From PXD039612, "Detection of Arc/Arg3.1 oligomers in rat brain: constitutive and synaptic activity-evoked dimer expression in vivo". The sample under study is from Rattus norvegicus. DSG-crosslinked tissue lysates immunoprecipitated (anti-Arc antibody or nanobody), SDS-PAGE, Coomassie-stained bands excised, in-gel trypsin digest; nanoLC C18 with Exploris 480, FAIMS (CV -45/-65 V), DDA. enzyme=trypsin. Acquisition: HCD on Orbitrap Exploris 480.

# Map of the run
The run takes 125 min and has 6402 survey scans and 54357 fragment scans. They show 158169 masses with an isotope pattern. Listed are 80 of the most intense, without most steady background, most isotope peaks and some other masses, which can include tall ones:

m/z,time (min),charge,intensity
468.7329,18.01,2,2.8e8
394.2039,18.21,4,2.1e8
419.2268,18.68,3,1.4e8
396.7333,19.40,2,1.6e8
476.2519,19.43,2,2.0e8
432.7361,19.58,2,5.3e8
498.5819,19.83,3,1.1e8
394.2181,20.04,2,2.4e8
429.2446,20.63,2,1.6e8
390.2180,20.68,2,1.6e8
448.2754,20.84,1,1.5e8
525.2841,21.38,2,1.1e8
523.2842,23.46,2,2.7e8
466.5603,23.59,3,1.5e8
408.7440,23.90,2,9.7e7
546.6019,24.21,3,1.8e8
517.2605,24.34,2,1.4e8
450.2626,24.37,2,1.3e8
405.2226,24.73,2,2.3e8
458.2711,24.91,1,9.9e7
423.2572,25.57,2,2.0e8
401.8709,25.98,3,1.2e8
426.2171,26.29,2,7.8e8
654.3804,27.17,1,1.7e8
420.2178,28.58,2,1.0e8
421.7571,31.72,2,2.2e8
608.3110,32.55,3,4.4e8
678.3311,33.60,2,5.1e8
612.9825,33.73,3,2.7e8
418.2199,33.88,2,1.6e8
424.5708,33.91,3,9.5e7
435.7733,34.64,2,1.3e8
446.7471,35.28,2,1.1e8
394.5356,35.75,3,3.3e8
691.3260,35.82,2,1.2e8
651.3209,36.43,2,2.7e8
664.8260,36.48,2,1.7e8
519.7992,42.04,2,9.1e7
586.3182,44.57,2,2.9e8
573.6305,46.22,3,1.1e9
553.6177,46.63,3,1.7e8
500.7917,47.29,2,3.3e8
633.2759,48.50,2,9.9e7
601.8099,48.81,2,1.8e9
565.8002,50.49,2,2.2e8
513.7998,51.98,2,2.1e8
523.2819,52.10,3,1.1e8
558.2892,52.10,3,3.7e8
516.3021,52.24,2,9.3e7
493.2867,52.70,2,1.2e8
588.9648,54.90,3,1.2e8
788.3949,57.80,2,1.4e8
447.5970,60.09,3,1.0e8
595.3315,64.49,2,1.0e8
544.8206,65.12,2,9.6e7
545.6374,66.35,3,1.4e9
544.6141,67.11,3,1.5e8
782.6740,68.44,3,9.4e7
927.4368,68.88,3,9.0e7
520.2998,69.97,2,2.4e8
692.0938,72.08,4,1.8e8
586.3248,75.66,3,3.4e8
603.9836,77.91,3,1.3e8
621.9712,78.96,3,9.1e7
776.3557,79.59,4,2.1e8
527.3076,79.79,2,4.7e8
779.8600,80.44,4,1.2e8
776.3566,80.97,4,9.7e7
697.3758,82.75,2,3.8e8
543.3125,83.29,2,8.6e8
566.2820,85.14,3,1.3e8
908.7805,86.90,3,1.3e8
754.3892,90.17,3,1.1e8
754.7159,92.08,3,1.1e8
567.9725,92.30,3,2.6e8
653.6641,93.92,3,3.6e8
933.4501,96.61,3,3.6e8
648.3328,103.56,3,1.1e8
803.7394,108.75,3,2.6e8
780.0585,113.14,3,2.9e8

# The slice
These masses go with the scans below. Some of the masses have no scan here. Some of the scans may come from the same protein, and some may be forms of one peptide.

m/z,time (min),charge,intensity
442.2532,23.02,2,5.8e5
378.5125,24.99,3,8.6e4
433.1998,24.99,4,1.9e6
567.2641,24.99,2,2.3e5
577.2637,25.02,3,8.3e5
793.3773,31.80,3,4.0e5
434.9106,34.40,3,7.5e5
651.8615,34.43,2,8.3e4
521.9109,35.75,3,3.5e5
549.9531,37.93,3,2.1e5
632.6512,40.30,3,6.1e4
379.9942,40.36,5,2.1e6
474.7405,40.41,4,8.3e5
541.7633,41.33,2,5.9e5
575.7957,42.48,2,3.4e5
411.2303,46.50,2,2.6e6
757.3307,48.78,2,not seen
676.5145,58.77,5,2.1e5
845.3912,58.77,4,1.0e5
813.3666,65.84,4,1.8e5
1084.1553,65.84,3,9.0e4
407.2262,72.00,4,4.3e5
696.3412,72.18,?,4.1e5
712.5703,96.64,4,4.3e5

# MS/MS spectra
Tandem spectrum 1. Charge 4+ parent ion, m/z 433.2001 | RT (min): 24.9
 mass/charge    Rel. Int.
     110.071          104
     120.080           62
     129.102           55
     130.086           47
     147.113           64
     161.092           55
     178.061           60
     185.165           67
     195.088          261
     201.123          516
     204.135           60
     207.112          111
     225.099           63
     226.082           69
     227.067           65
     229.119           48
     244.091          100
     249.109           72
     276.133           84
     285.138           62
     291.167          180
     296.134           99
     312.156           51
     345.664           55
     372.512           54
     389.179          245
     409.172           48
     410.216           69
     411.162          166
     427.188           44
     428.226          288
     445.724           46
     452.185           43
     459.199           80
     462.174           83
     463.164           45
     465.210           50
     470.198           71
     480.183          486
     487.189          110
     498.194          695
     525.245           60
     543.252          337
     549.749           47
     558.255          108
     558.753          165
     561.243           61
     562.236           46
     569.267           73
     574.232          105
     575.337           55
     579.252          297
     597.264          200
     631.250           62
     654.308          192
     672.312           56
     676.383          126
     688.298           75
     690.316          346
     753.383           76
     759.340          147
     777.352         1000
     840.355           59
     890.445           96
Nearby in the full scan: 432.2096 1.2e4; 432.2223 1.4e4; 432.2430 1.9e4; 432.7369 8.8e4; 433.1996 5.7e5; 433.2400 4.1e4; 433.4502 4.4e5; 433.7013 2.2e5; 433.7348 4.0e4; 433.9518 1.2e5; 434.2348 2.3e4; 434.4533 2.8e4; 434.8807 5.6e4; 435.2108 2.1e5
Peptide: GHTDSVQDISFDHSGK - almost certain
Protein: Platelet-activating factor acetylhydrolase IB subunit alpha (Pafah1b1, P63004)
Matched peaks: 147.113 is y1 +K; 204.135 is y2 +G; 291.167 is y3 +S; 428.226 is y4 +H; 543.252 is y5 +D; 690.316 is y6 +F; 345.664 is y6^2; 777.352 is y7 +S; 389.179 is y7^2; 890.445 is y8 +I; 445.724 is y8^2; 558.255 is y15^3; 195.088 is b2 +GH; 296.134 is b3 +T; 411.162 is b4 +D; 498.194 is b5 +S; 597.264 is b6 +V; 840.355 is b8 +QD; 129.102 is y1-H2O; 130.086 is y1-NH3; 410.216 is y4-H2O; 525.245 is y5-H2O; 672.312 is y6-H2O; 759.340 is y7-H2O; 558.753 is y10-NH3^2; 480.183 is b5-H2O; 579.252 is b6-H2O; 470.198 is a5; 569.267 is a6; 201.123 is internal IS; 225.099 is internal HS; 229.119 is internal DI; 244.091 is internal QD; 110.071 is H immonium; 120.080 is F immonium

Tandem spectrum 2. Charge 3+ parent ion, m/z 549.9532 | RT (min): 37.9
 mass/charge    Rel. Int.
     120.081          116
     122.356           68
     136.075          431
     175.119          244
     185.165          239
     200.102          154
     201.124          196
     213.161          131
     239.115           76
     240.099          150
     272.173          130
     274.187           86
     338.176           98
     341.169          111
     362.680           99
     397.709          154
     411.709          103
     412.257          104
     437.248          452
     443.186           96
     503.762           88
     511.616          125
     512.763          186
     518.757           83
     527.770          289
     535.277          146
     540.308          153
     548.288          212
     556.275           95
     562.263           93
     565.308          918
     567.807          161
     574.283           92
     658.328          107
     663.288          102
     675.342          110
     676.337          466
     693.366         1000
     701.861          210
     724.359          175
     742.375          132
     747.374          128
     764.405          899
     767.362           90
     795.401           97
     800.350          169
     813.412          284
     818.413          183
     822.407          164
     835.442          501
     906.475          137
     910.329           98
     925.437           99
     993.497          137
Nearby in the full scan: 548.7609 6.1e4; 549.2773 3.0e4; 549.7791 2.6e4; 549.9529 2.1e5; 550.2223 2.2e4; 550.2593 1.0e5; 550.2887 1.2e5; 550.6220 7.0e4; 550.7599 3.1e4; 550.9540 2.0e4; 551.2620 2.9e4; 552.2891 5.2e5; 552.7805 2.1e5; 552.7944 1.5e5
Peptide: VLAQQDSAAAQQYVR - almost certain
Protein: TBC1 domain family, member 19 (Tbc1d19, A6IJF4)
Matched peaks: 175.119 is y1 +R; 274.187 is y2 +V; 437.248 is y3 +Y; 565.308 is y4 +Q; 693.366 is y5 +Q; 764.405 is y6 +A; 835.442 is y7 +A; 906.475 is y8 +A; 993.497 is y9 +S; 213.161 is b2 +VL; 412.257 is b4 +AQ; 540.308 is b5 +Q; 742.375 is b7 +DS; 813.412 is b8 +A; 548.288 is y4-NH3; 676.337 is y5-NH3; 747.374 is y6-NH3; 818.413 is y7-NH3; 724.359 is b7-H2O; 795.401 is b8-H2O; 185.165 is a2; 200.102 is internal AQ; 443.186 is internal AQQD; 136.075 is Y immonium

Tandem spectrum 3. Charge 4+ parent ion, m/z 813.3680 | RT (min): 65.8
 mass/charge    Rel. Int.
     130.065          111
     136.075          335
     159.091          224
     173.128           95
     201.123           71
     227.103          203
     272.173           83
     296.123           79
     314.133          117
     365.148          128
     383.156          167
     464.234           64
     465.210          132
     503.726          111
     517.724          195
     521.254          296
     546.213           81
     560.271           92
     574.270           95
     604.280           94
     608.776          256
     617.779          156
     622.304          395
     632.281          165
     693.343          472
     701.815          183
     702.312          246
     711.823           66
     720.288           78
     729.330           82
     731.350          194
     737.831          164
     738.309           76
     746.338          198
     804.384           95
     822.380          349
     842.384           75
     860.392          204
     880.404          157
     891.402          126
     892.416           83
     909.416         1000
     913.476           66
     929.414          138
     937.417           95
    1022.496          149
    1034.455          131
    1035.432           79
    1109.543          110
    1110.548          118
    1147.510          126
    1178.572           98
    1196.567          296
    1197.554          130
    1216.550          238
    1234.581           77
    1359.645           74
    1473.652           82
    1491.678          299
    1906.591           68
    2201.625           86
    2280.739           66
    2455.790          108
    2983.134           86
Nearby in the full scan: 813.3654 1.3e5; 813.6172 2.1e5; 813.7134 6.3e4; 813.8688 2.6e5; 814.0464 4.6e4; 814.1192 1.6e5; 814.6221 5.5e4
Peptide: EHEHVVEC(pam)ISWAPESSYSSISEATGSETK - highly likely
Protein: Platelet-activating factor acetylhydrolase IB subunit alpha (Pafah1b1, P63004)
Matched peaks: 464.234 is y4; 521.254 is y5 +G; 622.304 is y6 +T; 693.343 is y7 +A; 822.380 is y8 +E; 909.416 is y9 +S; 1022.496 is y10 +I; 1109.543 is y11 +S; 1196.567 is y12 +S; 1359.645 is y13 +Y; 880.404 is y17^2; 632.281 is b5; 731.350 is b6 +V; 860.392 is b7 +E; 1034.455 is b8 +C(pam); 517.724 is b8^2; 1147.510 is b9 +I; 574.270 is b9^2; 617.779 is b10^2 +S; 1491.678 is b12 +WA; 746.338 is b12^2; 1035.432 is b28^3; 804.384 is y8-H2O; 891.402 is y9-H2O; 1178.572 is y12-H2O; 842.384 is b7-H2O; 1216.550 is b10-H2O; 608.776 is b10-H2O^2; 701.815 is b11-H2O^2; 1473.652 is b12-H2O; 937.417 is b16-H2O^2; 173.128 is internal IS-CO; 201.123 is internal IS; 227.103 is internal PE; 296.123 is internal PES-H2O; 314.133 is internal PES; 136.075 is Y immonium; 159.091 is W immonium; 702.312 is b11-H2O^2 13C; 1110.548 is y11 13C

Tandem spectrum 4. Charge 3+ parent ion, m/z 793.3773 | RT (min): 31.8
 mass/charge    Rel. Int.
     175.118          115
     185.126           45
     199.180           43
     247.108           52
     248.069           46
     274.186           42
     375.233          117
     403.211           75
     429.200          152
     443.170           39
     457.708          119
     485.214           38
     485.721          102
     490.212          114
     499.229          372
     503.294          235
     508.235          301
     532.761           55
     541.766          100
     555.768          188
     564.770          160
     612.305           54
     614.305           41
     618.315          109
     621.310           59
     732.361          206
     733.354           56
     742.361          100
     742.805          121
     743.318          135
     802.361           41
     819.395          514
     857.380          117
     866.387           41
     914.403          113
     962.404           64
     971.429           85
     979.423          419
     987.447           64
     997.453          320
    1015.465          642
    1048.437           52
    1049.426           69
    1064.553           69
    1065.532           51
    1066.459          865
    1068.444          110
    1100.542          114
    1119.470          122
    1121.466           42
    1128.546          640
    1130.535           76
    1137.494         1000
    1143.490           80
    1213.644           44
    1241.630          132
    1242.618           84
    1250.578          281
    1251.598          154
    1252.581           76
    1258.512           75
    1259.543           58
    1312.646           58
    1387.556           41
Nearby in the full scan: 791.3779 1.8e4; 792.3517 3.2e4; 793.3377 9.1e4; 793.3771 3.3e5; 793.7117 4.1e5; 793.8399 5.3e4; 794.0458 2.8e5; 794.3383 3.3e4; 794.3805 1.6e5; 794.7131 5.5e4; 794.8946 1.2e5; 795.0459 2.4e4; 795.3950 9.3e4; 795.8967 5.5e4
Peptide: M(ox)VRPNQDGTLIASC(cam)SNDQTVR - almost certain
Protein: Platelet-activating factor acetylhydrolase IB subunit alpha (Pafah1b1, P63004)
Matched peaks: 175.118 is y1 +R; 274.186 is y2 +V; 375.233 is y3 +T; 503.294 is y4 +Q; 618.315 is y5 +D; 732.361 is y6 +N; 819.395 is y7 +S; 979.423 is y8 +C(cam); 490.212 is y8^2; 1066.459 is y9 +S; 1137.494 is y10 +A; 1250.578 is y11 +I; 247.108 is b2 +M(ox)V; 403.211 is b3 +R; 614.305 is b5 +PN; 742.361 is b6 +Q; 857.380 is b7 +D; 429.200 is b7^2; 914.403 is b8 +G; 457.708 is b8^2; 1015.465 is b9 +T; 508.235 is b9^2; 1128.546 is b10 +L; 564.770 is b10^2; 1241.630 is b11 +I; 621.310 is b11^2; 1312.646 is b12 +A; 802.361 is y7-NH3; 962.404 is y8-NH3; 1048.437 is y9-H2O; 1049.426 is y9-NH3; 1119.470 is y10-H2O; 997.453 is b9-H2O; 499.229 is b9-H2O^2; 555.768 is b10-H2O^2; 612.305 is b11-H2O^2; 1100.542 is a10; 185.126 is internal IA; 248.069 is internal SC(cam)

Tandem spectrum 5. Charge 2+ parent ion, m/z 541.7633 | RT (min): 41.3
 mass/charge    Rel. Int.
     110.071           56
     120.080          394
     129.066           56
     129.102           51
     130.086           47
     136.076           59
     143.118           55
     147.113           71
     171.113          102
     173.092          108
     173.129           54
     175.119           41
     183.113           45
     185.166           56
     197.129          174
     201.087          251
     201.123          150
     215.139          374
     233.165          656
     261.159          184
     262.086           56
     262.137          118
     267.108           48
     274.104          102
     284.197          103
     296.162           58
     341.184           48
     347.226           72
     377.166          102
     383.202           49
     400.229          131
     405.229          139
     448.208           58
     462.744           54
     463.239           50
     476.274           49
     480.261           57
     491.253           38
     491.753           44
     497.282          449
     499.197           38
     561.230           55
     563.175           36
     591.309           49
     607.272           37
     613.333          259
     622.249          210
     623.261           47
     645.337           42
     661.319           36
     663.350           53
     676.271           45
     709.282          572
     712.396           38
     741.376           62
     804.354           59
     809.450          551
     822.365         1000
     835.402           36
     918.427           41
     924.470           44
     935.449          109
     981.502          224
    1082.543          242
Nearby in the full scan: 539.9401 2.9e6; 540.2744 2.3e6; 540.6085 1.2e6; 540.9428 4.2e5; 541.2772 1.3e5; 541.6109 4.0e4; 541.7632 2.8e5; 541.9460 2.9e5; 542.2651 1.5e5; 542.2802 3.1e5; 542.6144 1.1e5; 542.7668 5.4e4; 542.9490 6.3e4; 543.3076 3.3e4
Peptide: FILSC(pam)ADDK - highly likely
Protein: Platelet-activating factor acetylhydrolase IB subunit alpha (Pafah1b1, P63004)
Matched peaks: 147.113 is y1 +K; 262.137 is y2 +D; 377.166 is y3 +D; 448.208 is y4 +A; 622.249 is y5 +C(pam); 709.282 is y6 +S; 822.365 is y7 +L; 935.449 is y8 +I; 261.159 is b2 +FI; 129.102 is y1-H2O; 130.086 is y1-NH3; 804.354 is y7-H2O; 918.427 is y8-NH3; 233.165 is a2; 173.129 is internal LS-CO; 183.113 is internal LS-H2O; 201.123 is internal LS; 262.086 is internal SC(pam); 120.080 is F immonium

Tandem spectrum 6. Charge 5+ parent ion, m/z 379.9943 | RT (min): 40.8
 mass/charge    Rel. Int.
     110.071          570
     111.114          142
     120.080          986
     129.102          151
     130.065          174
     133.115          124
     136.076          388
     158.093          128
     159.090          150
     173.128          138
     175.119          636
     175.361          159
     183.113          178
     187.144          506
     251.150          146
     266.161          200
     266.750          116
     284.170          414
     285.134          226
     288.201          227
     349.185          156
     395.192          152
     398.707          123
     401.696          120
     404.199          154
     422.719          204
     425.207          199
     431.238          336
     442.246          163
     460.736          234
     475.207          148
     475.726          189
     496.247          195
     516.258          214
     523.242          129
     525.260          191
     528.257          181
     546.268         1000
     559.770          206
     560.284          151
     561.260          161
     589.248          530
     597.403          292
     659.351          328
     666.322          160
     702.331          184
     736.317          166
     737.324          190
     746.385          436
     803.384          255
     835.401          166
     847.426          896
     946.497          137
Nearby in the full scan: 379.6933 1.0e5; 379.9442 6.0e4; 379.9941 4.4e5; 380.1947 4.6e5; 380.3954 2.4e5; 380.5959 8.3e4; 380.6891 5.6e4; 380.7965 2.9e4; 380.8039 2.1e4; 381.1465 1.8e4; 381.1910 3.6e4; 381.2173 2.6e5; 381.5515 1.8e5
Peptide: TLNAHEHFVTSLDFHK - almost certain
Protein: Platelet-activating factor acetylhydrolase IB subunit alpha (Pafah1b1, P63004)
Matched peaks: 284.170 is y2 +HK; 431.238 is y3 +F; 546.268 is y4 +D; 659.351 is y5 +L; 746.385 is y6 +S; 847.426 is y7 +T; 946.497 is y8 +V; 666.322 is b6; 803.384 is b7 +H; 475.726 is b8^2 +F; 525.260 is b9^2 +V; 129.102 is y1-H2O; 266.161 is y2-H2O; 528.257 is y4-H2O; 516.258 is b9-H2O^2; 187.144 is a2; 285.134 is internal HF; 475.207 is internal AHEH; 110.071 is H immonium; 120.080 is F immonium

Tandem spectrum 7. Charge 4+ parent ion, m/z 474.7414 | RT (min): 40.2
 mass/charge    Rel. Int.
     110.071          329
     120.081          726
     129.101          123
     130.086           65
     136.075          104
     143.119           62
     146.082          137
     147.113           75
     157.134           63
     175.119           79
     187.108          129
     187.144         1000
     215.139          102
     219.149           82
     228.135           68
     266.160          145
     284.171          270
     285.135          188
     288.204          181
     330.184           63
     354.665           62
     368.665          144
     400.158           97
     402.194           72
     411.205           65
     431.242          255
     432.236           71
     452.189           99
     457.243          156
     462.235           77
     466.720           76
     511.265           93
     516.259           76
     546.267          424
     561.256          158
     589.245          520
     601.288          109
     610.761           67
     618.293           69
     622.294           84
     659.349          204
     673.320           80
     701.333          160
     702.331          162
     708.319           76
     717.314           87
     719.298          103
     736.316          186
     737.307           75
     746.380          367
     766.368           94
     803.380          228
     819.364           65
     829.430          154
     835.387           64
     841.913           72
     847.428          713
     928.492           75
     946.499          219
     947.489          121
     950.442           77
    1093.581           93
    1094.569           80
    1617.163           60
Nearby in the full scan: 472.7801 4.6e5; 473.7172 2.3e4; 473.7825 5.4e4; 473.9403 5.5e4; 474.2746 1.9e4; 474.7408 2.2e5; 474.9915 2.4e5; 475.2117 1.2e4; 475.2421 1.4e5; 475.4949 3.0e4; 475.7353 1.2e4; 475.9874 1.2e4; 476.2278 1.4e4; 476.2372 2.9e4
Same neutral mass as scan 6, at another charge. Shared peaks include that scan's b7, y2, y3, y4, y5, y6, y7 and y8.
Peptide: TLNAHEHFVTSLDFHK - almost certain
Protein: Platelet-activating factor acetylhydrolase IB subunit alpha (Pafah1b1, P63004)
Matched peaks: 147.113 is y1 +K; 284.171 is y2 +H; 431.242 is y3 +F; 546.267 is y4 +D; 659.349 is y5 +L; 330.184 is y5^2; 746.380 is y6 +S; 847.428 is y7 +T; 946.499 is y8 +V; 1093.581 is y9 +F; 215.139 is b2 +TL; 803.380 is b7; 402.194 is b7^2; 950.442 is b8 +F; 129.101 is y1-H2O; 130.086 is y1-NH3; 266.160 is y2-H2O; 829.430 is y7-H2O; 928.492 is y8-H2O; 466.720 is b8-H2O^2; 516.259 is b9-H2O^2; 187.144 is a2; 228.135 is internal LN; 285.135 is internal HF; 400.158 is internal DFH; 452.189 is internal NAHE; 110.071 is H immonium; 120.081 is F immonium

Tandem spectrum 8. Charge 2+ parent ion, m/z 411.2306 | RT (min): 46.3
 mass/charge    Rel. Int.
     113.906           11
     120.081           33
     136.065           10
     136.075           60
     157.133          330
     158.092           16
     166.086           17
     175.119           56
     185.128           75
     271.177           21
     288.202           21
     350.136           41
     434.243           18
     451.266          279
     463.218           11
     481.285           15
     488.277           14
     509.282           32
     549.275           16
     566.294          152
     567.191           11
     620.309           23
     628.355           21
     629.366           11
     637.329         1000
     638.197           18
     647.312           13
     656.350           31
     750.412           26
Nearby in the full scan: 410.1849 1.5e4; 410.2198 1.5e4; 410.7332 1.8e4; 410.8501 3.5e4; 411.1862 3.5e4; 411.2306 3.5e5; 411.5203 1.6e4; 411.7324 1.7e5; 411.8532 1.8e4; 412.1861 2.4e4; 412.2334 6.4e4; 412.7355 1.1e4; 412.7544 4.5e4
Peptide: AIADYLR - highly likely
Protein: Platelet-activating factor acetylhydrolase IB subunit alpha (Pafah1b1, P63004)
Matched peaks: 175.119 is y1 +R; 288.202 is y2 +L; 451.266 is y3 +Y; 566.294 is y4 +D; 637.329 is y5 +A; 750.412 is y6 +I; 185.128 is b2 +AI; 158.092 is y1-NH3; 271.177 is y2-NH3; 434.243 is y3-NH3; 157.133 is a2; 350.136 is internal ADY; 463.218 is internal IADY; 136.075 is Y immonium

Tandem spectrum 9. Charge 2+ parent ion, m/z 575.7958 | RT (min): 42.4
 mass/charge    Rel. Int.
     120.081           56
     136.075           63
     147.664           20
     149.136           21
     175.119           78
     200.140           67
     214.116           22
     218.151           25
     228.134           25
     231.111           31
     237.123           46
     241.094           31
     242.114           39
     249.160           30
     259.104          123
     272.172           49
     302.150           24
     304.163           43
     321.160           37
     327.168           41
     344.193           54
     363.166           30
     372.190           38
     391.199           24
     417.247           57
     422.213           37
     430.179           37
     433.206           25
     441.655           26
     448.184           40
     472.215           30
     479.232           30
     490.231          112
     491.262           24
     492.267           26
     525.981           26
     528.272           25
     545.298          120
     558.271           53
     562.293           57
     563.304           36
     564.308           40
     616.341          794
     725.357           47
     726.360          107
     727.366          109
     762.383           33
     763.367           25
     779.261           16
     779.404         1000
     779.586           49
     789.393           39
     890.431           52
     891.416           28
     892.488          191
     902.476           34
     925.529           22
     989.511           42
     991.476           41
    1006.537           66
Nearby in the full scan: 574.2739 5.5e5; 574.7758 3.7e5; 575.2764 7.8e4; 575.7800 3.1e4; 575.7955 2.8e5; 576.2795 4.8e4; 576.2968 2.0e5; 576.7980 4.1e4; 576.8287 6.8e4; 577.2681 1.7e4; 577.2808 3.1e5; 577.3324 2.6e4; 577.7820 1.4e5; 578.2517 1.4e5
Peptide: GSNLYAQLER - almost certain
Protein: TBC1 domain family, member 19 (Tbc1d19, A6IJF4)
Matched peaks: 175.119 is y1 +R; 304.163 is y2 +E; 417.247 is y3 +L; 545.298 is y4 +Q; 616.341 is y5 +A; 779.404 is y6 +Y; 892.488 is y7 +L; 1006.537 is y8 +N; 259.104 is b3 +GSN; 372.190 is b4 +L; 528.272 is y4-NH3; 762.383 is y6-NH3; 989.511 is y8-NH3; 241.094 is b3-H2O; 231.111 is a3; 344.193 is a4; 200.140 is internal NL-CO; 228.134 is internal NL; 363.166 is internal YAQ; 391.199 is internal NLY; 136.075 is Y immonium

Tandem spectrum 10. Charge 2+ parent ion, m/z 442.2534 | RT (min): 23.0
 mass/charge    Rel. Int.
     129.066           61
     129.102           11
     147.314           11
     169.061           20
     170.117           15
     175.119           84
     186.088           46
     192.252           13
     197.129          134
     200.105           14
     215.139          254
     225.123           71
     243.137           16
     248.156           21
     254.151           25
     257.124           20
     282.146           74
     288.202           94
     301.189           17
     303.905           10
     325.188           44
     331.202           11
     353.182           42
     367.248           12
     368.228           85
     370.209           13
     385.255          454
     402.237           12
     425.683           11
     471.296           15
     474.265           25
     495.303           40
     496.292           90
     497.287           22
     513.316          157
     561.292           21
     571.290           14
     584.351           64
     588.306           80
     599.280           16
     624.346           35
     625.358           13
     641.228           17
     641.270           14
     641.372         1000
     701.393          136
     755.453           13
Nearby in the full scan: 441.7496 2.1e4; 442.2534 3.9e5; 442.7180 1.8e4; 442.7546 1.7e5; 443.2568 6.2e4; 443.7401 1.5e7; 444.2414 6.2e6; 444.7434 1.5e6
Peptide: EIGAQPLR - almost certain
Protein: TBC1 domain family, member 19 (Tbc1d19, A6IJF4)
Matched peaks: 175.119 is y1 +R; 288.202 is y2 +L; 385.255 is y3 +P; 513.316 is y4 +Q; 584.351 is y5 +A; 641.372 is y6 +G; 243.137 is b2 +EI; 367.248 is y3-H2O; 368.228 is y3-NH3; 495.303 is y4-H2O; 496.292 is y4-NH3; 624.346 is y6-NH3; 225.123 is b2-H2O; 282.146 is b3-H2O; 353.182 is b4-H2O; 215.139 is a2; 129.066 is internal GA; 257.124 is internal GAQ; 370.209 is internal IGAQ

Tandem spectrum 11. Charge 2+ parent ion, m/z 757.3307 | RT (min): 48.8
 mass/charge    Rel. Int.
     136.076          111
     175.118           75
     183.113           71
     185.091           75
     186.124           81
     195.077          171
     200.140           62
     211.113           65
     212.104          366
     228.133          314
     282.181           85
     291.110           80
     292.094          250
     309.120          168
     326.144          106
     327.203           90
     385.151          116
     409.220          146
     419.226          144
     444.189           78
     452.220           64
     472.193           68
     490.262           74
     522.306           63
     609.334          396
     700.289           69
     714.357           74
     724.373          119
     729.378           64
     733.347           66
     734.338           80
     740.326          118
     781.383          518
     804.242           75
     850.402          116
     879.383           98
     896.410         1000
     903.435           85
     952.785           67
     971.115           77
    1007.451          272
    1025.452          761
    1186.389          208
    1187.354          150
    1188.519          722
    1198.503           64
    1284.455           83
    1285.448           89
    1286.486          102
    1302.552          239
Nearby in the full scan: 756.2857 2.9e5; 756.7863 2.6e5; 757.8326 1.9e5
Peptide: NPNYEN(deam)GDSLSFR - almost certain
Protein: TBC1 domain family, member 19 (Tbc1d19, A6IJF4)
Matched peaks: 175.118 is y1 +R; 409.220 is y3 +SF; 522.306 is y4 +L; 609.334 is y5 +S; 724.373 is y6 +D; 781.383 is y7 +G; 896.410 is y8 +N(deam); 1025.452 is y9 +E; 1188.519 is y10 +Y; 1302.552 is y11 +N; 212.104 is b2 +NP; 326.144 is b3 +N; 879.383 is y8-NH3; 1007.451 is y9-H2O; 195.077 is b2-NH3; 309.120 is b3-NH3; 136.076 is Y immonium

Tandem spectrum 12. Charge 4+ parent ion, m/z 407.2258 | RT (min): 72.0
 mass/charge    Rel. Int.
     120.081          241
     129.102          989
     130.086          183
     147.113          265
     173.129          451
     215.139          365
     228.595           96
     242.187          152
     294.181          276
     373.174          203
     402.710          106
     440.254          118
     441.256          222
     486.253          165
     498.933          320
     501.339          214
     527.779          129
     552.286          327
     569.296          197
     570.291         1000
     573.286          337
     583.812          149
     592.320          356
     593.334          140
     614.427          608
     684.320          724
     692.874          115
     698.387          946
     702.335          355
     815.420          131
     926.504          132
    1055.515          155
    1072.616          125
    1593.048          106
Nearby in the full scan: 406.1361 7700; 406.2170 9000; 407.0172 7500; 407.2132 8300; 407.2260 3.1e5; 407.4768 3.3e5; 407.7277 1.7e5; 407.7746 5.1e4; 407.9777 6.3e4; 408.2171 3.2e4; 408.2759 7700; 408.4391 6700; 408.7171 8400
Peptide: LESLKEDIKEFFK - almost certain
Protein: TBC1 domain family, member 19 (Tbc1d19, A6IJF4)
Matched peaks: 147.113 is y1 +K; 294.181 is y2 +F; 570.291 is y4 +EF; 698.387 is y5 +K; 926.504 is y7 +DI; 592.320 is y9^2 +KE; 815.420 is b7; 129.102 is y1-H2O; 130.086 is y1-NH3; 552.286 is y4-H2O; 583.812 is y9-NH3^2; 215.139 is a2; 242.187 is internal LK; 373.174 is internal KED; 486.253 is internal LKED; 120.081 is F immonium

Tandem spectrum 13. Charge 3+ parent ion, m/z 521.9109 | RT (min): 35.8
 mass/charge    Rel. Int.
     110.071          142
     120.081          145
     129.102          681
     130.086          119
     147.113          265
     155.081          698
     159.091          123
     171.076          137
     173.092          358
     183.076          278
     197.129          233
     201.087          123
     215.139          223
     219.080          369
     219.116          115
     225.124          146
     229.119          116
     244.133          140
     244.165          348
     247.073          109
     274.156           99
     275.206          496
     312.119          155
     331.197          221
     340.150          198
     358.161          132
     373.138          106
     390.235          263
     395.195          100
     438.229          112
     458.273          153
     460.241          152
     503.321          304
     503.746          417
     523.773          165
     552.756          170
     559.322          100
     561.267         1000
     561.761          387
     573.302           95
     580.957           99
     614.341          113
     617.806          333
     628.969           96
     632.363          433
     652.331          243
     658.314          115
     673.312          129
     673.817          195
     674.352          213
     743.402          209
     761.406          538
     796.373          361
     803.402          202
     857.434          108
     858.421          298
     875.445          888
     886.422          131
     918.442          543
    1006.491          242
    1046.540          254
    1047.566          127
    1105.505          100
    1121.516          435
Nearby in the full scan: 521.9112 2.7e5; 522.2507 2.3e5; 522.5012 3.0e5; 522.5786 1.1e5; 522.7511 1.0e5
Peptide: EAELDMNEELDKK - almost certain
Protein: Platelet-activating factor acetylhydrolase IB subunit alpha (Pafah1b1, P63004)
Matched peaks: 147.113 is y1 +K; 275.206 is y2 +K; 390.235 is y3 +D; 503.321 is y4 +L; 632.363 is y5 +E; 761.406 is y6 +E; 875.445 is y7 +N; 438.229 is y7^2; 1006.491 is y8 +M; 503.746 is y8^2; 1121.516 is y9 +D; 561.267 is y9^2; 617.806 is y10^2 +L; 201.087 is b2 +EA; 129.102 is y1-H2O; 130.086 is y1-NH3; 743.402 is y6-H2O; 857.434 is y7-H2O; 858.421 is y7-NH3; 552.756 is y9-NH3^2; 673.312 is y11-H2O^2; 673.817 is y11-NH3^2; 183.076 is b2-H2O; 312.119 is b3-H2O; 173.092 is a2; 219.080 is internal DM-CO; 229.119 is internal LD; 247.073 is internal DM; 340.150 is internal ELD-H2O; 358.161 is internal ELD; 373.138 is internal NEE
Apparently also in the isolation window: GGSGSHNWGTVKDELTESPK (4+), giving 244.165 is y2; 331.197 is y3; 460.241 is y4; 918.442 is y8; 1046.540 is y9

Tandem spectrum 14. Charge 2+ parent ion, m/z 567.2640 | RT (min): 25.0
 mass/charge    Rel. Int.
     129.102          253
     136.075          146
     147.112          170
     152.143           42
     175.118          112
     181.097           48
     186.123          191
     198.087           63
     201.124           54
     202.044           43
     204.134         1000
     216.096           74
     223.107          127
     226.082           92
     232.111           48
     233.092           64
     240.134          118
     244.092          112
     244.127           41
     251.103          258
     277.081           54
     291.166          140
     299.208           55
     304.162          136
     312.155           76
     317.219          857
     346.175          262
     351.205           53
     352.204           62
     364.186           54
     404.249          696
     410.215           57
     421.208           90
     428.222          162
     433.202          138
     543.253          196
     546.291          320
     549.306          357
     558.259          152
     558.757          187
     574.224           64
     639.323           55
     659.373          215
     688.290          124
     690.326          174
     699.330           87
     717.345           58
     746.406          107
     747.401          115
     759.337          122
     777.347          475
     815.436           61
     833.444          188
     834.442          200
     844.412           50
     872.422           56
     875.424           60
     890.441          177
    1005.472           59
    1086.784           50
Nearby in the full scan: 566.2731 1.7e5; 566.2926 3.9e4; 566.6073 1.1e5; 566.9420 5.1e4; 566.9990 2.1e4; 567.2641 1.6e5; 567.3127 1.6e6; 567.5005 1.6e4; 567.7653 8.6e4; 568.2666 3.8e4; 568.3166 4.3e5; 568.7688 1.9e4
Compared with scan 1, this peptide measures about 596.26 Da lighter. The two peak together, so the shorter may have broken off the longer in the ion source. Recurring here: scan 1's y1, y2, y3, y4, y5, y6, y7 and y8. Shifted by that mass: scan 1's b8 to 244.092 (b2 here).
Peptide: QDISFDHSGK - almost certain
Protein: Platelet-activating factor acetylhydrolase IB subunit alpha (Pafah1b1, P63004)
Matched peaks: 147.112 is y1 +K; 204.134 is y2 +G; 291.166 is y3 +S; 428.222 is y4 +H; 543.253 is y5 +D; 690.326 is y6 +F; 777.347 is y7 +S; 890.441 is y8 +I; 1005.472 is y9 +D; 244.092 is b2 +QD; 129.102 is y1-H2O; 186.123 is y2-H2O; 410.215 is y4-H2O; 759.337 is y7-H2O; 872.422 is y8-H2O; 226.082 is b2-H2O; 688.290 is b6-H2O; 216.096 is a2; 558.259 is parent-H2O^2; 558.757 is parent-NH3^2

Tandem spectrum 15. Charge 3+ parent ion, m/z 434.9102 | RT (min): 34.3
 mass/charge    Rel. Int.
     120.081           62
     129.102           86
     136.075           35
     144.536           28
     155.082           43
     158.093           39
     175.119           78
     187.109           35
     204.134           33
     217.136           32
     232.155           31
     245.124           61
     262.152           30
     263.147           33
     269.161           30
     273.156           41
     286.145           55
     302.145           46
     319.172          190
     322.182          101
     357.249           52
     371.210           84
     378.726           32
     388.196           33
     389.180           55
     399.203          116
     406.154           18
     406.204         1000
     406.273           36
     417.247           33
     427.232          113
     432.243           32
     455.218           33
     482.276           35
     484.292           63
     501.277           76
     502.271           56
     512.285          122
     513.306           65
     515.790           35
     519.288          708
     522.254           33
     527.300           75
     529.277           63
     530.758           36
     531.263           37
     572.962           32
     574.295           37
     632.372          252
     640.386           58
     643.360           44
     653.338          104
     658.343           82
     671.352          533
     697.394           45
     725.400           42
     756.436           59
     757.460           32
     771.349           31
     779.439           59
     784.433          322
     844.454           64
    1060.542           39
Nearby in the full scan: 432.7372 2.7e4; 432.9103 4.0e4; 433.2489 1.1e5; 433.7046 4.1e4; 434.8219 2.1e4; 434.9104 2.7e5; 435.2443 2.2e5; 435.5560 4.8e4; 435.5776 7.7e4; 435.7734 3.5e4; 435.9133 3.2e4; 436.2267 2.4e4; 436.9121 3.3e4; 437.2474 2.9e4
Peptide: SGKPGPFLLSGSR - almost certain
Protein: Platelet-activating factor acetylhydrolase IB subunit alpha (Pafah1b1, P63004)
Matched peaks: 175.119 is y1 +R; 262.152 is y2 +S; 319.172 is y3 +G; 406.204 is y4 +S; 519.288 is y5 +L; 632.372 is y6 +L; 779.439 is y7 +F; 515.790 is y10^2 +PGP; 273.156 is b3 +SGK; 427.232 is b5 +PG; 671.352 is b7 +PF; 784.433 is b8 +L; 158.093 is y1-NH3; 245.124 is y2-NH3; 302.145 is y3-NH3; 388.196 is y4-H2O; 389.180 is y4-NH3; 501.277 is y5-H2O; 653.338 is b7-H2O; 512.285 is b11-H2O^2; 643.360 is a7; 756.436 is a8; 155.082 is internal PG; 399.203 is internal PGPF; 120.081 is F immonium

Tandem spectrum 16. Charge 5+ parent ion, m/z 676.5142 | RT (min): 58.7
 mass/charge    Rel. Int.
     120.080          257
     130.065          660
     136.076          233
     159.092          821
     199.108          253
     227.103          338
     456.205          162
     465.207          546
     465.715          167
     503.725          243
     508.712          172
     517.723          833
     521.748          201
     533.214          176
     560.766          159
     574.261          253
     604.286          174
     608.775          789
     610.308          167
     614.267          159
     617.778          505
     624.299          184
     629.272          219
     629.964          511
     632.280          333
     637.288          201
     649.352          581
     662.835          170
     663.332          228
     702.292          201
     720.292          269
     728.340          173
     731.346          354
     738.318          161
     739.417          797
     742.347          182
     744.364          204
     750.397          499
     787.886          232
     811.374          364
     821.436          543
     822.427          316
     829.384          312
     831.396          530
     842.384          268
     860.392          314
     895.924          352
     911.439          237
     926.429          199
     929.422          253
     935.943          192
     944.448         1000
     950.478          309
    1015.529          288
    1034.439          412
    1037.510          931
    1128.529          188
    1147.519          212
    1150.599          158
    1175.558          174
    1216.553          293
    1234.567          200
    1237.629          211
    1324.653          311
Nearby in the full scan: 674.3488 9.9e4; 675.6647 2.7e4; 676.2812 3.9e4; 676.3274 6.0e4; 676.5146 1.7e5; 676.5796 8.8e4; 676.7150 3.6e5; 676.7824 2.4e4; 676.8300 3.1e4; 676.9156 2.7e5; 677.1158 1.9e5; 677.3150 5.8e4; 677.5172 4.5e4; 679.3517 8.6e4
Against scan 3, the neutral mass is about 128.09 Da heavier. Shared peaks include scan 3's b5, b6, b7, b8, b8^2, b9, b9^2 and b10^2. Shifted by that mass: scan 3's y5 to 649.352 (y6 here), y6 to 750.397 (y7 here), y7 to 821.436 (y8 here), y8 to 950.478 (y9 here), y9 to 1037.510 (y10 here).
Peptide: EHEHVVEC(pam)ISWAPESSYSSISEATGSETKK - highly likely
Protein: Platelet-activating factor acetylhydrolase IB subunit alpha (Pafah1b1, P63004)
Matched peaks: 649.352 is y6; 750.397 is y7 +T; 821.436 is y8 +A; 950.478 is y9 +E; 1037.510 is y10 +S; 1150.599 is y11 +I; 1237.629 is y12 +S; 1324.653 is y13 +S; 662.835 is y13^2; 744.364 is y14^2 +Y; 787.886 is y15^2 +S; 831.396 is y16^2 +S; 895.924 is y17^2 +E; 944.448 is y18^2 +P; 629.964 is y18^3; 533.214 is b4; 632.280 is b5 +V; 731.346 is b6 +V; 860.392 is b7 +E; 1034.439 is b8 +C(pam); 517.723 is b8^2; 1147.519 is b9 +I; 574.261 is b9^2; 1234.567 is b10 +S; 617.778 is b10^2; 610.308 is y12-H2O^2; 935.943 is y18-NH3^2; 614.267 is b5-H2O; 842.384 is b7-H2O; 508.712 is b8-H2O^2; 1216.553 is b10-H2O; 608.775 is b10-H2O^2; 604.286 is a5; 199.108 is internal PE-CO; 227.103 is internal PE; 136.076 is Y immonium; 159.092 is W immonium; 663.332 is y13^2 13C

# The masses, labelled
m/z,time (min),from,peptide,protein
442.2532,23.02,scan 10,EIGAQPLR,Tbc1d19
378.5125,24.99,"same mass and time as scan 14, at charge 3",QDISFDHSGK,Pafah1b1
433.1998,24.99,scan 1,GHTDSVQDISFDHSGK,Pafah1b1
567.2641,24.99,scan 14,QDISFDHSGK,Pafah1b1
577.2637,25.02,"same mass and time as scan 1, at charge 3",GHTDSVQDISFDHSGK,Pafah1b1
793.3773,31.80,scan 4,M(ox)VRPNQDGTLIASC(cam)SNDQTVR,Pafah1b1
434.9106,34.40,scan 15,SGKPGPFLLSGSR,Pafah1b1
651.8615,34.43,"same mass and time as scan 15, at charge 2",SGKPGPFLLSGSR,Pafah1b1
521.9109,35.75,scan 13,EAELDMNEELDKK,Pafah1b1
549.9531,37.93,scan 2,VLAQQDSAAAQQYVR,Tbc1d19
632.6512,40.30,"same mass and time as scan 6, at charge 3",TLNAHEHFVTSLDFHK,Pafah1b1
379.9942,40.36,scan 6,TLNAHEHFVTSLDFHK,Pafah1b1
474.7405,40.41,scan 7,TLNAHEHFVTSLDFHK,Pafah1b1
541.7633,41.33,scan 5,FILSC(pam)ADDK,Pafah1b1
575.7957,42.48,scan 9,GSNLYAQLER,Tbc1d19
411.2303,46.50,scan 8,AIADYLR,Pafah1b1
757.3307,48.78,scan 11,NPNYEN(deam)GDSLSFR,Tbc1d19
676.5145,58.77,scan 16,EHEHVVEC(pam)ISWAPESSYSSISEATGSETKK,Pafah1b1
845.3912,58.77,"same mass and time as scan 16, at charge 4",EHEHVVEC(pam)ISWAPESSYSSISEATGSETKK,Pafah1b1
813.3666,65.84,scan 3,EHEHVVEC(pam)ISWAPESSYSSISEATGSETK,Pafah1b1
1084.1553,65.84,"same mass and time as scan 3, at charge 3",EHEHVVEC(pam)ISWAPESSYSSISEATGSETK,Pafah1b1
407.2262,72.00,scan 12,LESLKEDIKEFFK,Tbc1d19
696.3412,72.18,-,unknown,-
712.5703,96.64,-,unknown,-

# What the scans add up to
- Scans 1, 3, 4, 5, 6, 7, 8, 13, 14, 15 and 16: 10 peptides of Platelet-activating factor acetylhydrolase IB subunit alpha (Pafah1b1, P63004). These scans cover residues 14-20, 34-46, 148-163, 239-259, 274-316, 352-360 and 375-390 of its 410 residues.
- Scans 2, 9, 10, 11 and 12: 5 peptides of TBC1 domain family, member 19 (Tbc1d19, A6IJF4). These scans cover residues 21-30, 43-55, 167-179, 235-249 and 435-442 of its 526 residues.